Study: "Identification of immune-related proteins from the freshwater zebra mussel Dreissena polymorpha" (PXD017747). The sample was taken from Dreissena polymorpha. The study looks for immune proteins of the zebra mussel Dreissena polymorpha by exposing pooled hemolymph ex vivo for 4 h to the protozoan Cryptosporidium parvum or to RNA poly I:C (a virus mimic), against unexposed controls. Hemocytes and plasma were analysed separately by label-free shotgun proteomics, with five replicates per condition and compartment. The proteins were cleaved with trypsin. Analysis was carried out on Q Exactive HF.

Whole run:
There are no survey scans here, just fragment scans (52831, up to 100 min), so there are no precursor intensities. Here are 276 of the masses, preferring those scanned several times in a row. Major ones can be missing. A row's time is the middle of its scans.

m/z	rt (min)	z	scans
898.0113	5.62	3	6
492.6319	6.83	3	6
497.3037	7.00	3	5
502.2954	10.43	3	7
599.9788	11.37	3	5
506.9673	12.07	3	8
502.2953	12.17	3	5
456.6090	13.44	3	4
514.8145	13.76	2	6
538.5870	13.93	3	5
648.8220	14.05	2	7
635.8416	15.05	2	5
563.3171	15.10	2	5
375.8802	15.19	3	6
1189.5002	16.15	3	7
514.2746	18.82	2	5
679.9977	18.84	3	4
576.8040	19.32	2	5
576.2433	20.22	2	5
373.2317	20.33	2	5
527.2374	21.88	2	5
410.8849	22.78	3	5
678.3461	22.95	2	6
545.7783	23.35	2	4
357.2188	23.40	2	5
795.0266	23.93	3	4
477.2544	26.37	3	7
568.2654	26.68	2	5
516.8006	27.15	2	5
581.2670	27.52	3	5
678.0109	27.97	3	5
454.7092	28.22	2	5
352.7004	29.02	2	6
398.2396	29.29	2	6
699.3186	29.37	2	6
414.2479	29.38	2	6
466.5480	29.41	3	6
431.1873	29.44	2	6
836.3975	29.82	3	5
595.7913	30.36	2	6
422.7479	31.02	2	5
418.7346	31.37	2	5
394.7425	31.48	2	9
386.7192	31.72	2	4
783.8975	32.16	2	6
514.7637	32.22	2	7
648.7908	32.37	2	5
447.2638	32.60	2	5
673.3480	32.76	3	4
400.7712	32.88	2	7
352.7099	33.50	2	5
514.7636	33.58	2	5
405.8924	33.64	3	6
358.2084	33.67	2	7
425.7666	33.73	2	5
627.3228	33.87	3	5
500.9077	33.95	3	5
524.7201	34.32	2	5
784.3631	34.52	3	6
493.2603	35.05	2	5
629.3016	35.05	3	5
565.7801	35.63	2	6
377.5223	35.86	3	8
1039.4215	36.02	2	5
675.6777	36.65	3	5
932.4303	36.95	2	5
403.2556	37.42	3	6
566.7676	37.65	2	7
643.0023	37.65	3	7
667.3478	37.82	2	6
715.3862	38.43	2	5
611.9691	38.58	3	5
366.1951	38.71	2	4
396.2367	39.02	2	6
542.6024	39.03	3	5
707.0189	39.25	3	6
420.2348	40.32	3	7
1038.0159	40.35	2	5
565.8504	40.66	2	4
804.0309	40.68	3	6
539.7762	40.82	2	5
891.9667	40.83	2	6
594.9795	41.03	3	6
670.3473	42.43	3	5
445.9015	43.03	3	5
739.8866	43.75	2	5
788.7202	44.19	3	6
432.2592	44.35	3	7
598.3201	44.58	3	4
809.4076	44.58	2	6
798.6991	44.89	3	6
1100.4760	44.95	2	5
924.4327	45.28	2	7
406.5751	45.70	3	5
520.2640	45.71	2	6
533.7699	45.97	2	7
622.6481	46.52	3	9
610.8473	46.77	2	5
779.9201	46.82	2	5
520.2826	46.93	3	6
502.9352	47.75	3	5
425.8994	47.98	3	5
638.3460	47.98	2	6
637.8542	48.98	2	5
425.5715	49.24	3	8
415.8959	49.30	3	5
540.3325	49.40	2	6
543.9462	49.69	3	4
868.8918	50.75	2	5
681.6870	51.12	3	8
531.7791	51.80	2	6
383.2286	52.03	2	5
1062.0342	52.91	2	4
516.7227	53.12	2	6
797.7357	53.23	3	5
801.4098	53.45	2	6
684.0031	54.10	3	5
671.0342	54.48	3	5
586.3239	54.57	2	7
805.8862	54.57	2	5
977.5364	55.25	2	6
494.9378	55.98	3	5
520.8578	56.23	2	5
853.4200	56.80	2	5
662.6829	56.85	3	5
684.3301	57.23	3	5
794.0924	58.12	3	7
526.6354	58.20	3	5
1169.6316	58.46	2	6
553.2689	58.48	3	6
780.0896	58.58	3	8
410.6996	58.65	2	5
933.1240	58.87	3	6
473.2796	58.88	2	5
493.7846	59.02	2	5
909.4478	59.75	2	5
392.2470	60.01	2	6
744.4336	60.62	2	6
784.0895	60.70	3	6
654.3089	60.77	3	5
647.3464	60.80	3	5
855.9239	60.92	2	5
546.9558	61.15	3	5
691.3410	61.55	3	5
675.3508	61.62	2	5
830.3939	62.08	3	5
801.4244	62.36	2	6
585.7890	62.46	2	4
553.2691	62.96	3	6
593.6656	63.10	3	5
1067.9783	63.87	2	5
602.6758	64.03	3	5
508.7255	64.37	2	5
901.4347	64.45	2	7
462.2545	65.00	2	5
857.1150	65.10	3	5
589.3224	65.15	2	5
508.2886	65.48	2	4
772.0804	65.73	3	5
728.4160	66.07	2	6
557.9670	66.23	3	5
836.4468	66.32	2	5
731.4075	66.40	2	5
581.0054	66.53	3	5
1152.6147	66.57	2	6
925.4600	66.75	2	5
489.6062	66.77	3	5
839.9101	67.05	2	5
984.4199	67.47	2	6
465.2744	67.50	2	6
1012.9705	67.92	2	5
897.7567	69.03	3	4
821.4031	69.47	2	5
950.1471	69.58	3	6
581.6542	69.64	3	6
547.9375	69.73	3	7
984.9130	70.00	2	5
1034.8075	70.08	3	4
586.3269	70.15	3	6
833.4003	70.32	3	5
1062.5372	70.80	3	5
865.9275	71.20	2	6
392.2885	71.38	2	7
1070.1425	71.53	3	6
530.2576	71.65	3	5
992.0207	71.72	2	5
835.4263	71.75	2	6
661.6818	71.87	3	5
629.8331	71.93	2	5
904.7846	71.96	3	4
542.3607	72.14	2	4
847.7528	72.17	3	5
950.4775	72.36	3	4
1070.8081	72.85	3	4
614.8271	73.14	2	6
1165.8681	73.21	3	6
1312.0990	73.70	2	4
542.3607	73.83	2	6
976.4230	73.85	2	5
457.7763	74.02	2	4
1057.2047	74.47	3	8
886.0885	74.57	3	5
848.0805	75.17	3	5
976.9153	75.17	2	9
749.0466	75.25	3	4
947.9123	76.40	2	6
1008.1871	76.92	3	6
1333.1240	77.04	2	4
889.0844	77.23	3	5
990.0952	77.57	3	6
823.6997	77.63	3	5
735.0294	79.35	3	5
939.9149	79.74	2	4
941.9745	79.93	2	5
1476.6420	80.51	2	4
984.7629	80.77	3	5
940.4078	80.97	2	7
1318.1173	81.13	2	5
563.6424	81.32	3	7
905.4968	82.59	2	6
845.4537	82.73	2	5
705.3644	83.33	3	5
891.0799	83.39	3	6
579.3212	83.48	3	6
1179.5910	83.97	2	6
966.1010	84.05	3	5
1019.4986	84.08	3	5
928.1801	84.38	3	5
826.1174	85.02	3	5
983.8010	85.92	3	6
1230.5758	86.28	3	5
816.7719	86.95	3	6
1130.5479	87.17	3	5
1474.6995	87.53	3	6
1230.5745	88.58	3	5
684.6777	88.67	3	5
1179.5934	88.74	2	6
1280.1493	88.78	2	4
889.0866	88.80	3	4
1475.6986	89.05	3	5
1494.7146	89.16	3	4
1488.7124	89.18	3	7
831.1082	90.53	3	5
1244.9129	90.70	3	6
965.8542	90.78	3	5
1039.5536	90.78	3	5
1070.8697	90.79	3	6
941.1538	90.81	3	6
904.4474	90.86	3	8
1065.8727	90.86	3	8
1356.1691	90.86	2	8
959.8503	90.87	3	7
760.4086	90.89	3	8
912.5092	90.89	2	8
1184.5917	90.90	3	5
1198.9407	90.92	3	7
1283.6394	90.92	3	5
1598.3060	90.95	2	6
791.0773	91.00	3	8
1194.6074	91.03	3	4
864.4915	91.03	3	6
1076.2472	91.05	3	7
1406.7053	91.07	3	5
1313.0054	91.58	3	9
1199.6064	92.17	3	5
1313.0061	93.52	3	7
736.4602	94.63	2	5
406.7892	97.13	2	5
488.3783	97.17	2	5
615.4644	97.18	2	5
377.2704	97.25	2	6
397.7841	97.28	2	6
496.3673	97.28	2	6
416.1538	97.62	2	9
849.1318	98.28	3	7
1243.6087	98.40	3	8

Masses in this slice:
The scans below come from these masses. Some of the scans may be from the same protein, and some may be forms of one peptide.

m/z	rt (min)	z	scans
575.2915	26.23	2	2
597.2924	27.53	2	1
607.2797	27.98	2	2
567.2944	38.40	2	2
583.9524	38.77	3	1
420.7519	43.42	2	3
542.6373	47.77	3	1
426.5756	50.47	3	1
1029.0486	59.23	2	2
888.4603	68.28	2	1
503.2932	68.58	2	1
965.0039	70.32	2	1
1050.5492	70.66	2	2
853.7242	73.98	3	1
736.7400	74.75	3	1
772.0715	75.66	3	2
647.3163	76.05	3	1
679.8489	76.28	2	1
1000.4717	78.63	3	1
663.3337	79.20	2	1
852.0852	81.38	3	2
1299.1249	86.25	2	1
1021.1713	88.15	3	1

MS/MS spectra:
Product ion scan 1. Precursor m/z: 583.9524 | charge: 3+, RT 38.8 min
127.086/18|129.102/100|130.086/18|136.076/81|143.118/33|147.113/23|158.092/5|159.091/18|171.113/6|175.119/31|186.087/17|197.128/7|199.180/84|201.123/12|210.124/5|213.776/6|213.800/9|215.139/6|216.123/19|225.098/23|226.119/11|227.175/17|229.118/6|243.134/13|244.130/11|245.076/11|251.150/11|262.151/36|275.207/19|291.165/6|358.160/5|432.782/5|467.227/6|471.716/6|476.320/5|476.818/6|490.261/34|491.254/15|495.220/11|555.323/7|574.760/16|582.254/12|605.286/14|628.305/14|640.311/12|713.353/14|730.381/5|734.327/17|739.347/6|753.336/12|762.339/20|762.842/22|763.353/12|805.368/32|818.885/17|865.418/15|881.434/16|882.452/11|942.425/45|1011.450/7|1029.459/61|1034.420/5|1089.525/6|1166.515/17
Matched peaks: 175.119 y1 +R, 262.151 y2 +S, 490.261 y4 +VE, 605.286 y5 +D, 734.327 y6 +E, 805.368 y7 +A, 942.425 y8 +H, 471.716 y8++, 1029.459 y9 +S, 1166.515 y10 +H, 640.311 y11++ +L, 762.339 y13++ +DE, 818.885 y14++ +L, 227.175 b2 +LL, 158.092 y1-NH3, 1011.450 y9-H2O, 574.760 y10-H2O++, 753.336 y13-H2O++, 199.180 a2, 201.123 int. LD-CO, 215.139 int. EL-CO, 225.098 int. HS, 229.118 int. LD, 243.134 int. EL, 245.076 int. DE, 251.150 int. LH, 358.160 int. LDE, 467.227 int. ELHS, 495.220 int. DELH, 762.842 y13++ 13C
Rank 1: LLDELHSHAEDVESR - near certain

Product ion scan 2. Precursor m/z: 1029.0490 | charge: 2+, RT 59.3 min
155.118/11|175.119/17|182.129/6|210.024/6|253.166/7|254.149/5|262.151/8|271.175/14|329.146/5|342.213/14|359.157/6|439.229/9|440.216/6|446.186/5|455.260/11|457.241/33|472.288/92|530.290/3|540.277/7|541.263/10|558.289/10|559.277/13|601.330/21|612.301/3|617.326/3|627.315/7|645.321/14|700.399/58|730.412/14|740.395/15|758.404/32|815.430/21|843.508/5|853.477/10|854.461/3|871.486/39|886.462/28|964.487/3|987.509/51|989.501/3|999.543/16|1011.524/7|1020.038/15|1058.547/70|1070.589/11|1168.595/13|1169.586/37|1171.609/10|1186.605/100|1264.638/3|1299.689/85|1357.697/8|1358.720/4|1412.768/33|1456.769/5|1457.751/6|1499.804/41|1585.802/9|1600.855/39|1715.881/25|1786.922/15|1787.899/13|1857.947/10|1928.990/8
Matched peaks: 175.119 y1 +R, 262.151 y2 +S, 472.288 y4 +PL, 601.330 y5 +E, 700.399 y6 +V, 815.430 y7 +D, 886.462 y8 +A, 987.509 y9 +T, 1058.547 y10 +A, 1186.605 y11 +Q, 1299.689 y12 +I, 1412.768 y13 +L, 1499.804 y14 +S, 1600.855 y15 +T, 1715.881 y16 +D, 1786.922 y17 +A, 1857.947 y18 +A, 1928.990 y19 +A, 271.175 b3 +KAA, 342.213 b4 +A, 457.241 b5 +D, 558.289 b6 +T, 645.321 b7 +S, 758.404 b8 +L, 871.486 b9 +I, 999.543 b10 +Q, 1070.589 b11 +A, 1357.697 b14 +TAD, 1456.769 b15 +V, 1585.802 b16 +E, 455.260 y4-NH3, 1168.595 y11-H2O, 1169.586 y11-NH3, 182.129 b2-H2O, 253.166 b3-H2O, 254.149 b3-NH3, 439.229 b5-H2O, 440.216 b5-NH3, 540.277 b6-H2O, 541.263 b6-NH3, 627.315 b7-H2O, 740.395 b8-H2O, 853.477 b9-H2O, 854.461 b9-NH3, 530.290 a6, 617.326 a7, 730.412 a8, 1020.038 p-H2O++, 329.146 int. AAAD, 359.157 int. AADT
Rank 1: KAAADTSLIQATADVEPLSR - near certain

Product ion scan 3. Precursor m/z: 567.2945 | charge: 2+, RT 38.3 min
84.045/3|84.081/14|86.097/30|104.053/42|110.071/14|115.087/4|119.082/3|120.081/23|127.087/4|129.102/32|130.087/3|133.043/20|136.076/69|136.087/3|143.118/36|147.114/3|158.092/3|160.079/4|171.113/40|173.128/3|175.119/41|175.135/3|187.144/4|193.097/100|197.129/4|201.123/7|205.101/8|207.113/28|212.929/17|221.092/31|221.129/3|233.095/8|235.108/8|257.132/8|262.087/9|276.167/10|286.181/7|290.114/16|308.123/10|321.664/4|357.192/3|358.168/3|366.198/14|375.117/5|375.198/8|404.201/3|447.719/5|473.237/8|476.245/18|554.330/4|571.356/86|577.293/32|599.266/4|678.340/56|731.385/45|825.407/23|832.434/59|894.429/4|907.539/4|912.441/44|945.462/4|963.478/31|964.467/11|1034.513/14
Matched peaks: 175.119 y1 +R, 276.167 y2 +T, 571.356 y5 +PVV, 286.181 y5++, 731.385 y6 +C[Carbamidomethyl], 366.198 y6++, 832.434 y7 +T, 963.478 y8 +M, 1034.513 y9 +A, 171.113 b2 +VA, 158.092 y1-NH3, 554.330 y5-NH3, 357.192 y6-H2O++, 945.462 y8-H2O, 473.237 y8-H2O++, 143.118 a2, 104.053 imm. M, 133.043 imm. C(cam)
Rank 1: VAMTC[Carbamidomethyl]PVVTR - near certain
Apparently also in the isolation window: GYSFTTTAER, charge 2, m/z 566.77; its peaks: 221.092 b2, 308.123 b3, 375.198 y3, 476.245 y4, 577.293 y5, 678.340 y6, 825.407 y7, 912.441 y8

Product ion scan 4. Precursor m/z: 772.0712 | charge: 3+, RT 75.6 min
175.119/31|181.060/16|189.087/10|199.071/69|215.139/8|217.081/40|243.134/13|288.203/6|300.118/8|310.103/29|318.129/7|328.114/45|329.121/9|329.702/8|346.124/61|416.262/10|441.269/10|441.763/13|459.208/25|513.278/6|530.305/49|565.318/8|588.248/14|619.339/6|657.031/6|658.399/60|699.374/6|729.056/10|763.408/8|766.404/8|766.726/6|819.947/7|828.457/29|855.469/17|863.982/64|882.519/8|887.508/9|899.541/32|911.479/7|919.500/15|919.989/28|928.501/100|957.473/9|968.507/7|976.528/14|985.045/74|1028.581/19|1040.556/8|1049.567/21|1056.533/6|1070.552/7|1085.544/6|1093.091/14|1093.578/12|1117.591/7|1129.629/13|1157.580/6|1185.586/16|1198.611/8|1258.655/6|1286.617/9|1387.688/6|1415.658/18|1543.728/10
Matched peaks: 175.119 y1 +R, 288.203 y2 +I, 416.262 y3 +Q, 530.305 y4 +N, 658.399 y5 +K, 329.702 y5++, 899.541 y7 +QL, 1028.581 y8 +E, 1129.629 y9 +T, 565.318 y9++, 828.457 y13++, 863.982 y14++ +A, 928.501 y15++ +E, 985.045 y16++ +L, 657.031 y16+++, 1049.567 y17++ +E, 1093.091 y18++ +S, 729.056 y18+++, 217.081 b2 +[Acetyl]-SS, 346.124 b3 +E, 459.208 b4 +L, 588.248 b5 +E, 1056.533 b9, 1185.586 b10 +E, 1286.617 b11 +T, 1415.658 b12 +E, 1543.728 b13 +Q, 1070.552 b18++, 513.278 y4-NH3, 882.519 y7-NH3, 441.763 y7-NH3++, 763.408 y12-NH3++, 819.947 y13-NH3++, 855.469 y14-NH3++, 919.500 y15-H2O++, 919.989 y15-NH3++, 976.528 y16-NH3++, 1040.556 y17-H2O++, 199.071 b2-H2O, 328.114 b3-H2O, 189.087 a2, 318.129 a3, 1157.580 a10, 766.404 p-NH3+++, 215.139 int. EL-CO, 243.134 int. EL
Rank 1: [Acetyl]-SSELEALRQETEQLKNQIR - near certain

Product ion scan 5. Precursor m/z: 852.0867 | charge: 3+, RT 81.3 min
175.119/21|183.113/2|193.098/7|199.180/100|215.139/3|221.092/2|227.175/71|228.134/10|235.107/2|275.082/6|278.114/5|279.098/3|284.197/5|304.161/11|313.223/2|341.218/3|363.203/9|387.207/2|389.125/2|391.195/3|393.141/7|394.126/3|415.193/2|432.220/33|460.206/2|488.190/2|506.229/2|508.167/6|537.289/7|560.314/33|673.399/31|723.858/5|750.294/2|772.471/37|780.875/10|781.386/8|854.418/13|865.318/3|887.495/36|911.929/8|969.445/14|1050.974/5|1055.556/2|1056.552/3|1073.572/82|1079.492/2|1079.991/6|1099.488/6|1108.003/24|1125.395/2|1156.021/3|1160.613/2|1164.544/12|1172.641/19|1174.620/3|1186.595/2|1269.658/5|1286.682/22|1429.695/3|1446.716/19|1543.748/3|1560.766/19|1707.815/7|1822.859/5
Matched peaks: 175.119 y1 +R, 304.161 y2 +E, 432.220 y3 +Q, 560.314 y4 +K, 673.399 y5 +L, 772.471 y6 +V, 887.495 y7 +D, 1073.572 y8 +W, 537.289 y8++, 1172.641 y9 +V, 1286.682 y10 +N, 1446.716 y11 +C[Carbamidomethyl], 723.858 y11++, 1560.766 y12 +N, 780.875 y12++, 1707.815 y13 +F, 854.418 y13++, 1822.859 y14 +D, 911.929 y14++, 969.445 y15++ +D, 1050.974 y16++ +Y, 1079.492 y17++ +G, 1108.003 y18++ +G, 1164.544 y19++ +L, 227.175 b2 +LL, 415.193 y3-NH3, 1055.556 y8-H2O, 1056.552 y8-NH3, 1269.658 y10-NH3, 1429.695 y11-NH3, 1099.488 y18-NH3++, 1156.021 y19-NH3++, 199.180 a2, 193.098 int. GY-CO, 221.092 int. GY, 228.134 int. LGG, 275.082 int. NC[Carbamidomethyl], 278.114 int. GGY, 279.098 int. YD, 284.197 int. LLG, 341.218 int. LLGG, 389.125 int. NC[Carbamidomethyl]N, 391.195 int. LGGY, 393.141 int. GGYD, 394.126 int. YDD, 488.190 int. NC[Carbamidomethyl]NV, 1079.991 y17++ 13C
Rank 1: LLLGGYDDFNC[Carbamidomethyl]NVWDVLKQER - near certain

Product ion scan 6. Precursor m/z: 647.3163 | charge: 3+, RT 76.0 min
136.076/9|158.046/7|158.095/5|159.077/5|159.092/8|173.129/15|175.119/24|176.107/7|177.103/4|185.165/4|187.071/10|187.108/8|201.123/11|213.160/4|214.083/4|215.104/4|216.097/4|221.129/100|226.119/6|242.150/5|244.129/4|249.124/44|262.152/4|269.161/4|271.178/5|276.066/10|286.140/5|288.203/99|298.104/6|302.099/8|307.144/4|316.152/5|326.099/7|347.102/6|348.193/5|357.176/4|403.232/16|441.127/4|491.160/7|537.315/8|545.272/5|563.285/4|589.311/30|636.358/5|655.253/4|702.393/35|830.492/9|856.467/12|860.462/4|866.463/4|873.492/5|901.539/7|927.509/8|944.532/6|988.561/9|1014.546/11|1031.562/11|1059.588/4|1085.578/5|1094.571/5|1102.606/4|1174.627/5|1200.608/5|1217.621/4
Matched peaks: 175.119 y1 +R, 288.203 y2 +I, 403.232 y3 +D, 589.311 y4 +W, 702.393 y5 +L, 873.492 y6 +K[Carbamyl], 944.532 y7 +A, 1031.562 y8 +S, 1102.606 y9 +A, 1217.621 y10 +D, 249.124 b2 +TF, 348.193 b3 +V, 563.285 b6 +SGA, 158.095 y1-NH3, 271.178 y2-NH3, 856.467 y6-NH3, 927.509 y7-NH3, 1014.546 y8-NH3, 1085.578 y9-NH3, 1200.608 y10-NH3, 545.272 b6-H2O, 221.129 a2, 159.077 int. AS, 187.071 int. DA, 187.108 int. VS, 216.097 int. SGA, 226.119 int. VSG-H2O, 244.129 int. VSG, 276.066 int. C[Carbamidomethyl]D, 347.102 int. AC[Carbamidomethyl]D, 159.092 imm. W
Rank 1: TFVSGAC[Carbamidomethyl]DASAK[Carbamyl]LWDIR - very likely

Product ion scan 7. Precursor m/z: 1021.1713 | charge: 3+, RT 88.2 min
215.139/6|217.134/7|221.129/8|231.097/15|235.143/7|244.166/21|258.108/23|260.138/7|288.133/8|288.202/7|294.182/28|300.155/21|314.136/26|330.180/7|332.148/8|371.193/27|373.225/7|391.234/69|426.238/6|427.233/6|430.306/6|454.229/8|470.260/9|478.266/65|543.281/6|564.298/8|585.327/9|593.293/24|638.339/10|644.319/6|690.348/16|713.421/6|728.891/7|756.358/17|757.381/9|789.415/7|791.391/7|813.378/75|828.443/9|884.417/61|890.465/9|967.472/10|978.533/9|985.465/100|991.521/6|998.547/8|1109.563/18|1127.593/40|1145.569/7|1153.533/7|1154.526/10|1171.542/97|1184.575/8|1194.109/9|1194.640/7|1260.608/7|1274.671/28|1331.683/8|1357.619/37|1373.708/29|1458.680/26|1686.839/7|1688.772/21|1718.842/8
Matched peaks: 294.182 y2 +FK, 391.234 y3 +P, 478.266 y4 +S, 593.293 y5 +D, 756.358 y6 +Y, 813.378 y7 +G, 884.417 y8 +A, 985.465 y9 +T, 1171.542 y10 +W, 1357.619 y11 +W, 1458.680 y12 +T, 1688.772 y14 +TE, 300.155 b3 +LGE, 371.193 b4 +A, 585.327 b6 +LT, 713.421 b7 +K, 828.443 b8 +D, 998.547 b10 +GL, 1127.593 b11 +E, 564.298 b11++, 1274.671 b12 +F, 373.225 y3-H2O, 1153.533 y10-H2O, 1154.526 y10-NH3, 728.891 b14-H2O++, 1686.839 b16-H2O, 215.139 int. LT, 231.097 int. TE, 258.108 int. GEA, 260.138 int. TW-CO, 288.133 int. TW, 314.136 int. TET-H2O, 332.148 int. TET
Rank 1: LGEALTKDGLEFVTETWWTAGYDSPFK - near certain

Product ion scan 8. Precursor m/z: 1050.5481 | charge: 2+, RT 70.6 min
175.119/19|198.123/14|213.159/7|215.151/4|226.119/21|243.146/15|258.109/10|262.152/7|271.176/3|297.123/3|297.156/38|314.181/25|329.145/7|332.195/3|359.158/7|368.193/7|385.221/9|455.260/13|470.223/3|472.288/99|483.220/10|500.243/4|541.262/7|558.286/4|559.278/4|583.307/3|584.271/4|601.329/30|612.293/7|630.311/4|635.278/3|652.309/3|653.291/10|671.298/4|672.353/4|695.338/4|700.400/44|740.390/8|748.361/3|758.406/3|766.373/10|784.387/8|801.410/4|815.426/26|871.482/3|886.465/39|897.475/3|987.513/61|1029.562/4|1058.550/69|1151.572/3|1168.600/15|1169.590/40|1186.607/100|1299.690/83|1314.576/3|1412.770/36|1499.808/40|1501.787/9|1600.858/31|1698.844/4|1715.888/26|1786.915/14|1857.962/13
Compared with scan 2, this peptide measures about 43.00 Da heavier. Shared peaks include that scan's y11, y12, y13, y14, y15, y16, y17 and y18. Moved by the same mass: scan 2's b3 to 314.181, b4 to 385.221, b5 to 500.243, b8 to 801.410.
Matched peaks: 175.119 y1 +R, 262.152 y2 +S, 472.288 y4 +PL, 601.329 y5 +E, 700.400 y6 +V, 815.426 y7 +D, 886.465 y8 +A, 987.513 y9 +T, 1058.550 y10 +A, 1186.607 y11 +Q, 1299.690 y12 +I, 1412.770 y13 +L, 1499.808 y14 +S, 1600.858 y15 +T, 1715.888 y16 +D, 1786.915 y17 +A, 1857.962 y18 +A, 243.146 b2 +K[Carbamyl]A, 314.181 b3 +A, 385.221 b4 +A, 500.243 b5 +D, 801.410 b8 +TSL, 455.260 y4-NH3, 1168.600 y11-H2O, 1169.590 y11-NH3, 1698.844 y16-NH3, 226.119 b2-NH3, 297.156 b3-NH3, 368.193 b4-NH3, 483.220 b5-NH3, 584.271 b6-NH3, 671.298 b7-NH3, 784.387 b8-NH3, 897.475 b9-NH3, 215.151 a2, 258.109 int. AAD, 329.145 int. AAAD, 359.158 int. AADT
Rank 1: K[Carbamyl]AAADTSLIQATADVEPLSR - likely; else [Carbamyl]-KAAADTSLIQATADVEPLSR - long shot

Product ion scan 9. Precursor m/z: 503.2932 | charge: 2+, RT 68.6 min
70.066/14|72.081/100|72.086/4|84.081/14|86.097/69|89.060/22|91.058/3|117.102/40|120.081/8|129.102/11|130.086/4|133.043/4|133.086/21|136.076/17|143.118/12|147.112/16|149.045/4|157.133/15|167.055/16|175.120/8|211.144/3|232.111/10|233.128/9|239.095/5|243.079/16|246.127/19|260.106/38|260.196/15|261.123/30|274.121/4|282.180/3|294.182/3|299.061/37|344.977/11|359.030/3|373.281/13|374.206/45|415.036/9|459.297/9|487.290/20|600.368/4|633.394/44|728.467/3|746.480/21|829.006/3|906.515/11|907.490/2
Matched peaks: 147.112 y1 +K, 260.196 y2 +L, 373.281 y3 +L, 633.394 y5 +PY, 746.480 y6 +L, 906.515 y7 +C[Carbamidomethyl], 260.106 b2 +VC[Carbamidomethyl], 129.102 y1-H2O, 130.086 y1-NH3, 232.111 a2, 211.144 int. LP, 233.128 int. PY-CO, 246.127 int. C[Carbamidomethyl]L-CO, 261.123 int. PY, 274.121 int. C[Carbamidomethyl]L, 374.206 int. LPY, 487.290 int. LPYL, 70.066 imm. P, 72.081 imm. V, 84.081 imm. K-NH3, 86.097 imm. L/I, 133.043 imm. C(cam), 136.076 imm. Y
Rank 1: VC[Carbamidomethyl]LPYLLK - near certain

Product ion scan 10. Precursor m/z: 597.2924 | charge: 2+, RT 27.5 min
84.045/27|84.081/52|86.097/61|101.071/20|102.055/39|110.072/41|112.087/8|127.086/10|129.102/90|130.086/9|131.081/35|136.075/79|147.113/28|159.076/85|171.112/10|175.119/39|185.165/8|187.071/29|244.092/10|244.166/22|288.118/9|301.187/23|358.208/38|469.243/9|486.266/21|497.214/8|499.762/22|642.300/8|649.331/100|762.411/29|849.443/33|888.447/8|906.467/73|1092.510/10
Matched peaks: 147.113 y1 +K, 244.166 y2 +P, 301.187 y3 +G, 358.208 y4 +G, 486.266 y5 +Q, 649.331 y6 +Y, 762.411 y7 +I, 849.443 y8 +S, 906.467 y9 +G, 159.076 b2 +TG, 288.118 b3 +E, 129.102 y1-H2O, 130.086 y1-NH3, 469.243 y5-NH3, 888.447 y9-H2O, 131.081 a2, 187.071 int. GE, 244.092 int. GEG, 84.045 imm. E-H2O, 84.081 imm. K-NH3, 86.097 imm. L/I, 101.071 imm. Q, 102.055 imm. E, 136.075 imm. Y
Rank 1: TGEGSIYQGGPK - near certain

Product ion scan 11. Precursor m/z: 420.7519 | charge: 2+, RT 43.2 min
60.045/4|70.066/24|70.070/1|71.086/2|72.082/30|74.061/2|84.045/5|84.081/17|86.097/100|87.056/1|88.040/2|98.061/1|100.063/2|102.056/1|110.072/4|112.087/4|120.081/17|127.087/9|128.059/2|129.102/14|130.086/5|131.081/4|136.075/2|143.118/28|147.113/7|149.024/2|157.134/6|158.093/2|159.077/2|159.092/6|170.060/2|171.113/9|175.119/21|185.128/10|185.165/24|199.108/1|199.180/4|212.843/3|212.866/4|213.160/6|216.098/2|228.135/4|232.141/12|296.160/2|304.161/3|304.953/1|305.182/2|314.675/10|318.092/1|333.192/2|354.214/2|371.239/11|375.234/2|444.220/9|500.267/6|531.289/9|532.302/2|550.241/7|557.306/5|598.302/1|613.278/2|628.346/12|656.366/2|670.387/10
Matched peaks: 175.119 y1 +R, 232.141 y2 +G, 444.220 y4 +PD, 557.306 y5 +L, 185.128 b2 +LA, 158.093 y1-NH3, 157.134 a2, 143.118 int. AV-CO, 171.113 int. AV, 185.165 int. VL-CO, 213.160 int. VL, 70.066 imm. P, 72.082 imm. V, 86.097 imm. L/I, 88.040 imm. D, 112.087 imm. R-NH3
Rank 1: LAVLPDGR - very likely

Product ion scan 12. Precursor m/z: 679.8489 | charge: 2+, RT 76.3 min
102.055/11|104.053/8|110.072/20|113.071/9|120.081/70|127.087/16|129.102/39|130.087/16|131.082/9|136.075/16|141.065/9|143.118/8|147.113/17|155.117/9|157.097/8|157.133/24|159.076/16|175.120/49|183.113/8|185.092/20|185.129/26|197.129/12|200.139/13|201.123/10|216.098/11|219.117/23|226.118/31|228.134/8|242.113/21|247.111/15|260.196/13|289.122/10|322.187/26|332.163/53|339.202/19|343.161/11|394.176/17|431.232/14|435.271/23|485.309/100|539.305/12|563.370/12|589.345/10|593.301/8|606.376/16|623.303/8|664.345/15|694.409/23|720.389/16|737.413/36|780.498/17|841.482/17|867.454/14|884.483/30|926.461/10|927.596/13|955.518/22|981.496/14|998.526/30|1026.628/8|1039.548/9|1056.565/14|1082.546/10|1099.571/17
Matched peaks: 175.120 y1 +R, 322.187 y2 +F, 435.271 y3 +L, 606.376 y4 +K[Carbamyl], 737.413 y5 +M, 884.483 y6 +F, 998.526 y7 +N, 1099.571 y8 +T, 159.076 b2 +AS, 589.345 y4-NH3, 720.389 y5-NH3, 867.454 y6-NH3, 981.496 y7-NH3, 1082.546 y8-NH3, 141.065 b2-H2O, 242.113 b3-H2O, 343.161 b4-H2O, 131.082 a2, 104.053 imm. M, 120.081 imm. F
Rank 1: ASTTNFMK[Carbamyl]LFR - very likely

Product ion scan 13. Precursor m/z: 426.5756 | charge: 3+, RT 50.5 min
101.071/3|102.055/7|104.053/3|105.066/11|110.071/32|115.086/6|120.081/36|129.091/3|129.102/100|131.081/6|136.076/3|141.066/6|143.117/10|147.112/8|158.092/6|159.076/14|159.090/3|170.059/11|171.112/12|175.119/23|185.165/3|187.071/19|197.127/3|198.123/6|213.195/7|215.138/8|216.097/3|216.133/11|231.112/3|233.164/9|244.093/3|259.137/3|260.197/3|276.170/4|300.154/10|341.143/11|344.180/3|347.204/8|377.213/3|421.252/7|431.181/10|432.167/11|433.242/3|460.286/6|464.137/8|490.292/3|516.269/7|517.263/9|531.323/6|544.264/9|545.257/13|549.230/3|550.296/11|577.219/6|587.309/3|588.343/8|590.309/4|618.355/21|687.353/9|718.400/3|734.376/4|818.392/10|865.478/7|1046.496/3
Matched peaks: 260.197 y2 +KL, 590.309 y5 +DQS, 718.400 y6 +K, 865.478 y7 +F, 433.242 y7++, 171.112 b2 +LG, 300.154 b3 +E, 143.117 a2, 101.071 imm. Q, 102.055 imm. E, 120.081 imm. F
Rank 1: LGELFKDQSKL - very likely
Apparently also in the isolation window: C[Carbamidomethyl]RNIISALTAR, charge 3, m/z 425.57; its peaks: 175.119 y1, 347.204 y3, 431.181 b3, 460.286 y4, 531.323 y5, 544.264 b4, 618.355 y6

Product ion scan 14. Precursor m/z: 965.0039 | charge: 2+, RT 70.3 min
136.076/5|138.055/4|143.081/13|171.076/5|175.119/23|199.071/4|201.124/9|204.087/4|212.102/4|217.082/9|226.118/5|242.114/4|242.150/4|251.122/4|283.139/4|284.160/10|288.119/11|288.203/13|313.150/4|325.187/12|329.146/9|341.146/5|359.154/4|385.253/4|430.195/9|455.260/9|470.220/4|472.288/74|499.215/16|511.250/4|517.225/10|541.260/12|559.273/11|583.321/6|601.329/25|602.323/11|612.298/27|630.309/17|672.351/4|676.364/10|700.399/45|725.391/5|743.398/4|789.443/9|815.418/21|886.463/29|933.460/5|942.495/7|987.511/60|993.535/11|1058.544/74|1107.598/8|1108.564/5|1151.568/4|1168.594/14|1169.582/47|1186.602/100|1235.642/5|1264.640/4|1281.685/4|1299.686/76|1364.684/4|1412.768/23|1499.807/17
Against scan 2, the neutral mass is about 128.09 Da lighter. Recurring here: scan 2's y7, y8, y9, y10, y11, y12, y13 and y14. Moved by the same mass: that scan's b3 to 143.081 (b2 here), b5 to 329.146 (b4 here), b6 to 430.195 (b5 here), b7 to 517.225 (b6 here), b8 to 630.309 (b7 here).
Matched peaks: 175.119 y1 +R, 472.288 y4 +PLS, 601.329 y5 +E, 700.399 y6 +V, 815.418 y7 +D, 886.463 y8 +A, 987.511 y9 +T, 1058.544 y10 +A, 1186.602 y11 +Q, 1299.686 y12 +I, 1412.768 y13 +L, 1499.807 y14 +S, 143.081 b2 +AA, 329.146 b4 +AD, 430.195 b5 +T, 517.225 b6 +S, 630.309 b7 +L, 743.398 b8 +I, 942.495 b10 +QA, 455.260 y4-NH3, 583.321 y5-H2O, 1168.594 y11-H2O, 1169.582 y11-NH3, 1281.685 y12-H2O, 499.215 b6-H2O, 612.298 b7-H2O, 725.391 b8-H2O, 199.071 int. DT-H2O, 201.124 int. SL, 217.082 int. DT, 242.150 int. IQ, 288.119 int. ADT, 359.154 int. AADT
Rank 1: AAADTSLIQATADVEPLSR - near certain

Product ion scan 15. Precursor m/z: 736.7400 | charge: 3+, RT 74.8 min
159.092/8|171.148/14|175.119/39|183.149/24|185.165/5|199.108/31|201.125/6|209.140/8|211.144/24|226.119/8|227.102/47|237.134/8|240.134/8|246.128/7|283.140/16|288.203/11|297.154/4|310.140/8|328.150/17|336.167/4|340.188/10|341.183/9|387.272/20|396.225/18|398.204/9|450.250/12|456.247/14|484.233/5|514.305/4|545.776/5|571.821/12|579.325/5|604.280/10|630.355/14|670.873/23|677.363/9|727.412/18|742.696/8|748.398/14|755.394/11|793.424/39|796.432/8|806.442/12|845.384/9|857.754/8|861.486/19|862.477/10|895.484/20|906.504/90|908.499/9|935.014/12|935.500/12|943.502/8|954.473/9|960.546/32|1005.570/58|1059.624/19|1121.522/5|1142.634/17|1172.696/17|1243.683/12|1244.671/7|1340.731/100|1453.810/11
Matched peaks: 175.119 y1 +R, 387.272 y3 +LV, 630.355 y5 +QD, 793.424 y6 +Y, 906.504 y7 +L, 1005.570 y8 +V, 1142.634 y9 +H, 571.821 y9++, 1243.683 y10 +T, 1340.731 y11 +P, 670.873 y11++, 1453.810 y12 +L, 727.412 y12++, 806.442 y14++ +SA, 935.014 y17++ +TGV, 211.144 b2 +LP, 340.188 b3 +E, 755.394 b8, 183.149 a2, 199.108 int. PT, 209.140 int. HV-CO, 227.102 int. PE, 237.134 int. HV, 310.140 int. PET-H2O, 328.150 int. PET, 336.167 int. PTH, 456.247 int. QDLV
Rank 1: LPETGVSALPTHVLYQDLVR - near certain

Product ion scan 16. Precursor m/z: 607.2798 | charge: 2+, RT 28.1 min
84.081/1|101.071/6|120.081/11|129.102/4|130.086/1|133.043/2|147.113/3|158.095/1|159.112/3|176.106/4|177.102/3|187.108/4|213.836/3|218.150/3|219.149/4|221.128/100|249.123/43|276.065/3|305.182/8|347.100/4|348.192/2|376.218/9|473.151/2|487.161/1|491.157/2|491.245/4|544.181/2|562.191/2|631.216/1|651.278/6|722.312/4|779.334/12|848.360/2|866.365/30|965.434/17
Compared with scan 6, the neutral mass is about 726.38 Da lighter. Recurring here: scan 6's b2 and b3. Shifted by that mass: that scan's y6 to 147.113 (y1 here), y7 to 218.150 (y2 here), y8 to 305.182 (y3 here), y9 to 376.218 (y4 here), y10 to 491.245 (y5 here).
Matched peaks: 147.113 y1 +K, 218.150 y2 +A, 305.182 y3 +S, 376.218 y4 +A, 491.245 y5 +D, 651.278 y6 +C[Carbamidomethyl], 722.312 y7 +A, 779.334 y8 +G, 866.365 y9 +S, 965.434 y10 +V, 249.123 b2 +TF, 348.192 b3 +V, 129.102 y1-H2O, 130.086 y1-NH3, 848.360 y9-H2O, 221.128 a2, 159.112 int. VS-CO, 187.108 int. VS, 276.065 int. C[Carbamidomethyl]D, 347.100 int. AC[Carbamidomethyl]D, 84.081 imm. K-NH3, 120.081 imm. F, 133.043 imm. C(cam)
Rank 1: TFVSGAC[Carbamidomethyl]DASAK - near certain

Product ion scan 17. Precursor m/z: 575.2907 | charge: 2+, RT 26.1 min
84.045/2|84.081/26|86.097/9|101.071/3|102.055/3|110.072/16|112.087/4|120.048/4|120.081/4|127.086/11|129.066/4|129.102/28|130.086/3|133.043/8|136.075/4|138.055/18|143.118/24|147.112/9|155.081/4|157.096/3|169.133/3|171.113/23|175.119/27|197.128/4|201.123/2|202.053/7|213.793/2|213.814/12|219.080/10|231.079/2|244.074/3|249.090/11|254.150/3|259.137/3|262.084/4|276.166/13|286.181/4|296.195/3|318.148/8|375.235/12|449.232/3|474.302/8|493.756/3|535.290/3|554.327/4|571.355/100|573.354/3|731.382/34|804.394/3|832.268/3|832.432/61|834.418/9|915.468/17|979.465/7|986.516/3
Against scan 3, the neutral mass is about 15.99 Da heavier. The peaks in common include scan 3's b2, y1, y2, y5, y5++, y6 and y7. Shifted by that mass: that scan's y8 to 979.465.
Matched peaks: 175.119 y1 +R, 276.166 y2 +T, 375.235 y3 +V, 474.302 y4 +V, 571.355 y5 +P, 286.181 y5++, 731.382 y6 +C[Carbamidomethyl], 832.432 y7 +T, 979.465 y8 +M[Oxidation], 171.113 b2 +VA, 318.148 b3 +M[Oxidation], 259.137 y2-NH3, 554.327 y5-NH3, 915.468 y8-CH4SO, 254.150 b3-CH4SO, 143.118 a2, 169.133 int. PV-CO, 197.128 int. PV, 201.123 int. VT, 219.080 int. AM[Oxidation], 231.079 int. M[Oxidation]T-H2O, 244.074 int. TC[Carbamidomethyl]-H2O, 249.090 int. M[Oxidation]T, 262.084 int. TC[Carbamidomethyl], 296.195 int. PVV, 112.087 imm. R-NH3, 133.043 imm. C(cam)
Rank 1: VAM[Oxidation]TC[Carbamidomethyl]PVVTR - near certain

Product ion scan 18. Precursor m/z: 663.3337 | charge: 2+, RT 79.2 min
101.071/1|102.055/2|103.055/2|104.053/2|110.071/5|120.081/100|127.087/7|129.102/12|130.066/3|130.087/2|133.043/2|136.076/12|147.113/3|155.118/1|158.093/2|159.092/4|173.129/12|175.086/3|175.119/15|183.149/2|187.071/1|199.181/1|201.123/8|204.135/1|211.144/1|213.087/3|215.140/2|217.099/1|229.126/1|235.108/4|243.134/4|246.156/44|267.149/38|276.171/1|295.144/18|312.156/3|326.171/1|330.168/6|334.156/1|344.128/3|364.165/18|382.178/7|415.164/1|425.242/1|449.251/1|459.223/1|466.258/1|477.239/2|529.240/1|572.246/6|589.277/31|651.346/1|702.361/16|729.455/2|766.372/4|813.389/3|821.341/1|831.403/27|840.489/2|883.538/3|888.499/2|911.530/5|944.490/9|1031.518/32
Matched peaks: 175.119 y1 +R, 246.156 y2 +A, 589.277 y5 +PMD, 702.361 y6 +L, 831.403 y7 +E, 944.490 y8 +I, 1031.518 y9 +S, 295.144 b2 +FF, 382.178 b3 +S, 158.093 y1-NH3, 229.126 y2-NH3, 572.246 y5-NH3, 813.389 y7-H2O, 364.165 b3-H2O, 267.149 a2, 173.129 int. SI-CO, 183.149 int. LP-CO, 187.071 int. DA, 201.123 int. SI, 211.144 int. LP, 215.140 int. IE-CO, 217.099 int. FS-H2O, 235.108 int. FS, 243.134 int. IE, 312.156 int. SIE-H2O, 330.168 int. SIE, 344.128 int. PMD, 415.164 int. PMDA, 102.055 imm. E, 104.053 imm. M, 120.081 imm. F
Rank 1: FFSIELPMDAR - near certain

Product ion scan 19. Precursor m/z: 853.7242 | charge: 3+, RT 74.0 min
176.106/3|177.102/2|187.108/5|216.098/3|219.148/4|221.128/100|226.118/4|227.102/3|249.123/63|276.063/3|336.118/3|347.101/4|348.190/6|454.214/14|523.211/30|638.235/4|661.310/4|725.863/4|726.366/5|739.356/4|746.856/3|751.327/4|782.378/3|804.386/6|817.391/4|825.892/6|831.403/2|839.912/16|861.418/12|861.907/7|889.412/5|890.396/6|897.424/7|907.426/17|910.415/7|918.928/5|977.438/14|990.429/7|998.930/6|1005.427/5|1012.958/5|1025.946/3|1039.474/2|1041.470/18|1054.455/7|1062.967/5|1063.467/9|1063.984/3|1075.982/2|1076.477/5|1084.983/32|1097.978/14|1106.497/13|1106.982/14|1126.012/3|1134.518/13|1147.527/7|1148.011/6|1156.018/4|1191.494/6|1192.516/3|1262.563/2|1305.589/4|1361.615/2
Against scan 6, the neutral mass is about 619.22 Da heavier. Shared peaks include scan 6's b2 and b3. Moved by the same mass: that scan's y2 to 907.426 (y7 here).
Matched peaks: 523.211 y4, 638.235 y5 +D, 907.426 y7 +IR, 454.214 y7++, 661.310 y10++ +LWD, 746.856 y11++ +K[Carbamyl], 782.378 y12++ +A, 825.892 y13++ +S, 861.418 y14++ +A, 918.928 y15++ +D, 998.930 y16++ +C[Carbamidomethyl], 1062.967 y18++ +GA, 1106.497 y19++ +S, 1156.018 y20++ +V, 249.123 b2 +TF, 348.190 b3 +V, 889.412 y7-H2O, 890.396 y7-NH3, 1005.427 y8-NH3, 1191.494 y9-NH3, 817.391 y13-NH3++, 910.415 y15-NH3++, 990.429 y16-NH3++, 1025.946 y17-NH3++, 1054.455 y18-NH3++, 1097.978 y19-NH3++, 221.128 a2, 187.108 int. VS, 216.098 int. SGA, 276.063 int. C[Carbamidomethyl]D, 347.101 int. AC[Carbamidomethyl]D, 1063.467 y18++ 13C
Rank 1: TFVSGAC[Carbamidomethyl]DASAK[Carbamyl]LWDIRDGMC[Carbamidomethyl]R - very likely

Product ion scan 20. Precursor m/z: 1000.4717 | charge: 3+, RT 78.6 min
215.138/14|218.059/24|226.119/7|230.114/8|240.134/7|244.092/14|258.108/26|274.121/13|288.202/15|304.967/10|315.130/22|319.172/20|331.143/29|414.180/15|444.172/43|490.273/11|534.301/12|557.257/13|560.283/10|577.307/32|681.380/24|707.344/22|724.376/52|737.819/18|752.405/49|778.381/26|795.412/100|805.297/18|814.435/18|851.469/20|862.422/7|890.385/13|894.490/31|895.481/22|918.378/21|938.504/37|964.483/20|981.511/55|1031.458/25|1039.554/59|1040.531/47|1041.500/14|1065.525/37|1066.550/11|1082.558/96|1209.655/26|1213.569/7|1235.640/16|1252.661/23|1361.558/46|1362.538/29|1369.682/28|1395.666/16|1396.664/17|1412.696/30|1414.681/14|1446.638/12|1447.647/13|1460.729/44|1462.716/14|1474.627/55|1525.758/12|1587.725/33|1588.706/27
Matched peaks: 319.172 y3 +SGR, 490.273 y4 +K[Carbamyl], 577.307 y5 +S, 724.376 y6 +F, 795.412 y7 +A, 981.511 y9 +SV, 1082.558 y10 +T, 1252.661 y12 +GI, 1412.696 y13 +C[Carbamidomethyl], 315.130 b3 +ADQ, 444.172 b4 +E, 557.257 b5 +I, 1474.627 b13, 737.819 b13++, 1587.725 b14 +I, 560.283 y5-NH3, 707.344 y6-NH3, 778.381 y7-NH3, 964.483 y9-NH3, 1065.525 y10-NH3, 1235.640 y12-NH3, 1395.666 y13-NH3, 1213.569 y22-NH3++, 1446.638 a13, 215.138 int. IT, 218.059 int. C[Carbamidomethyl]G, 230.114 int. QE-CO, 244.092 int. DQ, 258.108 int. QE, 274.121 int. IC[Carbamidomethyl], 331.143 int. IC[Carbamidomethyl]G, 1396.664 y13-NH3 13C, 1447.647 a13 13C
Rank 1: ADQEIGMYSHDNIIC[Carbamidomethyl]GITSVAFSK[Carbamyl]SGR - very likely

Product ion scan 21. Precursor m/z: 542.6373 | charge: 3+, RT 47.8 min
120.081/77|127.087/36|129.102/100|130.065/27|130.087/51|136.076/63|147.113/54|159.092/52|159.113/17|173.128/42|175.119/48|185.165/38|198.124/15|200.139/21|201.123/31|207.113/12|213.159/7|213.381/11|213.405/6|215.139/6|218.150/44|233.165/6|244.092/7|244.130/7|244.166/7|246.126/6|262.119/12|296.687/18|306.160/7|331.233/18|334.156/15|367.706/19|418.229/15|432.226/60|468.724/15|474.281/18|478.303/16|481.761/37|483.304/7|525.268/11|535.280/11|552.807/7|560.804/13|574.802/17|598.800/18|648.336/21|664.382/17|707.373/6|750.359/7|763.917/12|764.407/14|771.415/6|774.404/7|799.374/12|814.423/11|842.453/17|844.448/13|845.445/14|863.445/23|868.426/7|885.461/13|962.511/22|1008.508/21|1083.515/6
Matched peaks: 147.113 y1 +K, 218.150 y2 +A, 331.233 y3 +L, 478.303 y4 +F, 664.382 y5 +W, 707.373 y11++, 763.917 y12++ +L, 213.159 b2 +VL, 483.304 b4 +NR, 367.706 b6++ +HN, 863.445 b7 +E, 432.226 b7++, 962.511 b8 +V, 481.761 b8++, 574.802 b9++ +W, 648.336 b10++ +F, 129.102 y1-H2O, 130.087 y1-NH3, 200.139 y2-H2O, 201.123 y2-NH3, 845.445 b7-H2O, 185.165 a2, 244.092 int. NE, 306.160 int. WF-CO, 334.156 int. WF, 120.081 imm. F, 159.092 imm. W
Rank 1: VLNRHNEVWFLAK - near certain

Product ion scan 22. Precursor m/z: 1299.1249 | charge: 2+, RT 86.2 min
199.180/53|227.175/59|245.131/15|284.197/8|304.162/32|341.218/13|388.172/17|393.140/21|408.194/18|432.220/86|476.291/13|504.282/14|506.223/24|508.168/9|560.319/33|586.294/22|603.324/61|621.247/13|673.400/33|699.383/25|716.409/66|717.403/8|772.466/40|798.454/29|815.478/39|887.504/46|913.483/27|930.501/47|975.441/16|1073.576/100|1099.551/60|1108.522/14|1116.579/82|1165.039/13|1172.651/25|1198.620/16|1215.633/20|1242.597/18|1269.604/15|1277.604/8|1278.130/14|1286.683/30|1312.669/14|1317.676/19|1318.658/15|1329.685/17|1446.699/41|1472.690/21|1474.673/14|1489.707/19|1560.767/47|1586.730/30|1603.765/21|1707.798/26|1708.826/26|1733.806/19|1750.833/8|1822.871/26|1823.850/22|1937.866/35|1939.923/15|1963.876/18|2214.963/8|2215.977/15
Matched peaks: none
Rank 1: not identified

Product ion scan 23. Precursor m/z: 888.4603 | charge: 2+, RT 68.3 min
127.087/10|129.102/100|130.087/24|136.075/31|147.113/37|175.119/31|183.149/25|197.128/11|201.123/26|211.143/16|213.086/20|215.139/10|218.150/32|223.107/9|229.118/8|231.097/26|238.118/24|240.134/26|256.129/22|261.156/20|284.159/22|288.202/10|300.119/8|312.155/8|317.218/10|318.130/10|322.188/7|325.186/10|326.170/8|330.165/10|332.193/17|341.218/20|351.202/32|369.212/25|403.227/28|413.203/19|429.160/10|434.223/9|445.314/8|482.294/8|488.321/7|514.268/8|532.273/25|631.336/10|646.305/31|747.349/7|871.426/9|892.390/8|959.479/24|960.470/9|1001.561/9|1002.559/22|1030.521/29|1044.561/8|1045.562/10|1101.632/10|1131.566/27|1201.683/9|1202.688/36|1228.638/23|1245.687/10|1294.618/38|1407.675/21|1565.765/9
Matched peaks: 147.113 y1 +K, 261.156 y3 +GG, 332.193 y4 +A, 403.227 y5 +A, 532.273 y6 +E, 631.336 y7 +V, 959.479 y10 +AQE, 1030.521 y11 +A, 1131.566 y12 +T, 1294.618 y13 +Y, 1565.765 y16 +GTI, 211.143 b2 +LP, 369.212 b4 +GT, 482.294 b5 +I, 129.102 y1-H2O, 130.087 y1-NH3, 514.268 y6-H2O, 871.426 y9-NH3, 351.202 b4-H2O, 183.149 a2, 341.218 a4, 238.118 int. PGT-H2O, 256.129 int. PGT, 136.075 imm. Y
Rank 1: LPGTIYTAAQEVEAAGGK - near certain

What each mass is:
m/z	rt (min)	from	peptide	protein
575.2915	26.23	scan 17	VAM[Oxidation]TC[Carbamidomethyl]PVVTR	Heme-binding protein 2 (A0A9D4H5Q2)
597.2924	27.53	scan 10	TGEGSIYQGGPK	Peroxisomal multifunctional enzyme type 2 (A0A9D4KHP8)
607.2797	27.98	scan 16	TFVSGAC[Carbamidomethyl]DASAK	Guanine nucleotide-binding protein subunit beta (A0A9D4GV91)
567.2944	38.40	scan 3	VAMTC[Carbamidomethyl]PVVTR	Heme-binding protein 2 (A0A9D4H5Q2)
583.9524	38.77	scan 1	LLDELHSHAEDVESR	Uncharacterized protein (A0A9D4GWT8)
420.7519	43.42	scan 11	LAVLPDGR	Uncharacterized protein (A0A9D4GWT8)
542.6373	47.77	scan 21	VLNRHNEVWFLAK	Heme-binding protein 2 (A0A9D4H5Q2)
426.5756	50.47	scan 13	LGELFKDQSKL	Peroxisomal multifunctional enzyme type 2 (A0A9D4KHP8)
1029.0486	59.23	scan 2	KAAADTSLIQATADVEPLSR	Guanine nucleotide-binding protein subunit beta (A0A9D4GV91)
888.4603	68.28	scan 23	LPGTIYTAAQEVEAAGGK	Hydroxysteroid dehydrogenase-like protein 2 (A0A9D3Y5V6)
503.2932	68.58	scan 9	VC[Carbamidomethyl]LPYLLK	Hydroxysteroid dehydrogenase-like protein 2 (A0A9D3Y5V6)
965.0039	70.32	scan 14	AAADTSLIQATADVEPLSR	Guanine nucleotide-binding protein subunit beta (A0A9D4GV91)
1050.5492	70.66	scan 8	K[Carbamyl]AAADTSLIQATADVEPLSR (site uncertain)	Guanine nucleotide-binding protein subunit beta (A0A9D4GV91)
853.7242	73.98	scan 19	TFVSGAC[Carbamidomethyl]DASAK[Carbamyl]LWDIRDGMC[Carbamidomethyl]R	Guanine nucleotide-binding protein subunit beta (A0A9D4GV91)
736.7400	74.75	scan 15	LPETGVSALPTHVLYQDLVR	Uncharacterized protein (A0A9D4GWT8)
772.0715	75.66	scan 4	[Acetyl]-SSELEALRQETEQLKNQIR	Guanine nucleotide-binding protein subunit beta (A0A9D4GV91)
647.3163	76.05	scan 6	TFVSGAC[Carbamidomethyl]DASAK[Carbamyl]LWDIR	Guanine nucleotide-binding protein subunit beta (A0A9D4GV91)
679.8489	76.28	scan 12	ASTTNFMK[Carbamyl]LFR	Heme-binding protein 2 (A0A9D4H5Q2)
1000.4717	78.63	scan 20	ADQEIGMYSHDNIIC[Carbamidomethyl]GITSVAFSK[Carbamyl]SGR	Guanine nucleotide-binding protein subunit beta (A0A9D4GV91)
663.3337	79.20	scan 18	FFSIELPMDAR	Reelin (A0A9D4FR46)
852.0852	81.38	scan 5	LLLGGYDDFNC[Carbamidomethyl]NVWDVLKQER	Guanine nucleotide-binding protein subunit beta (A0A9D4GV91)
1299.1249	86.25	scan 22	unknown	-
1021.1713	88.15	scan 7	LGEALTKDGLEFVTETWWTAGYDSPFK	Heme-binding protein 2 (A0A9D4H5Q2)

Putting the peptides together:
- Scans 1, 11 and 15: 3 peptides of Uncharacterized protein (DPMN_126289, A0A9D4GWT8). These scans cover residues 76-95, 275-289 and 713-720 of its 737 residues.
- Scans 2, 4, 5, 6, 8, 14, 16, 19 and 20: 8 peptides of Guanine nucleotide-binding protein subunit beta (DPMN_124226, A0A9D4GV91). These scans cover residues 2-20, 24-43, 199-220 and 258-305 of its 341 residues.
- Scans 3, 7, 12, 17 and 21: 4 peptides of Heme-binding protein 2 (DPMN_129948, A0A9D4H5Q2). These scans cover residues 27-37, 49-58 and 124-163 of its 163 residues.
- Scans 9 and 23: 2 peptides of Hydroxysteroid dehydrogenase-like protein 2 (DPMN_081157, A0A9D3Y5V6). These scans cover residues 50-67 and 135-142 of its 205 residues.
- Scans 10 and 13: 2 peptides of Peroxisomal multifunctional enzyme type 2 (DPMN_113046, A0A9D4KHP8). These scans cover residues 683-694 and 740-750 of its 750 residues.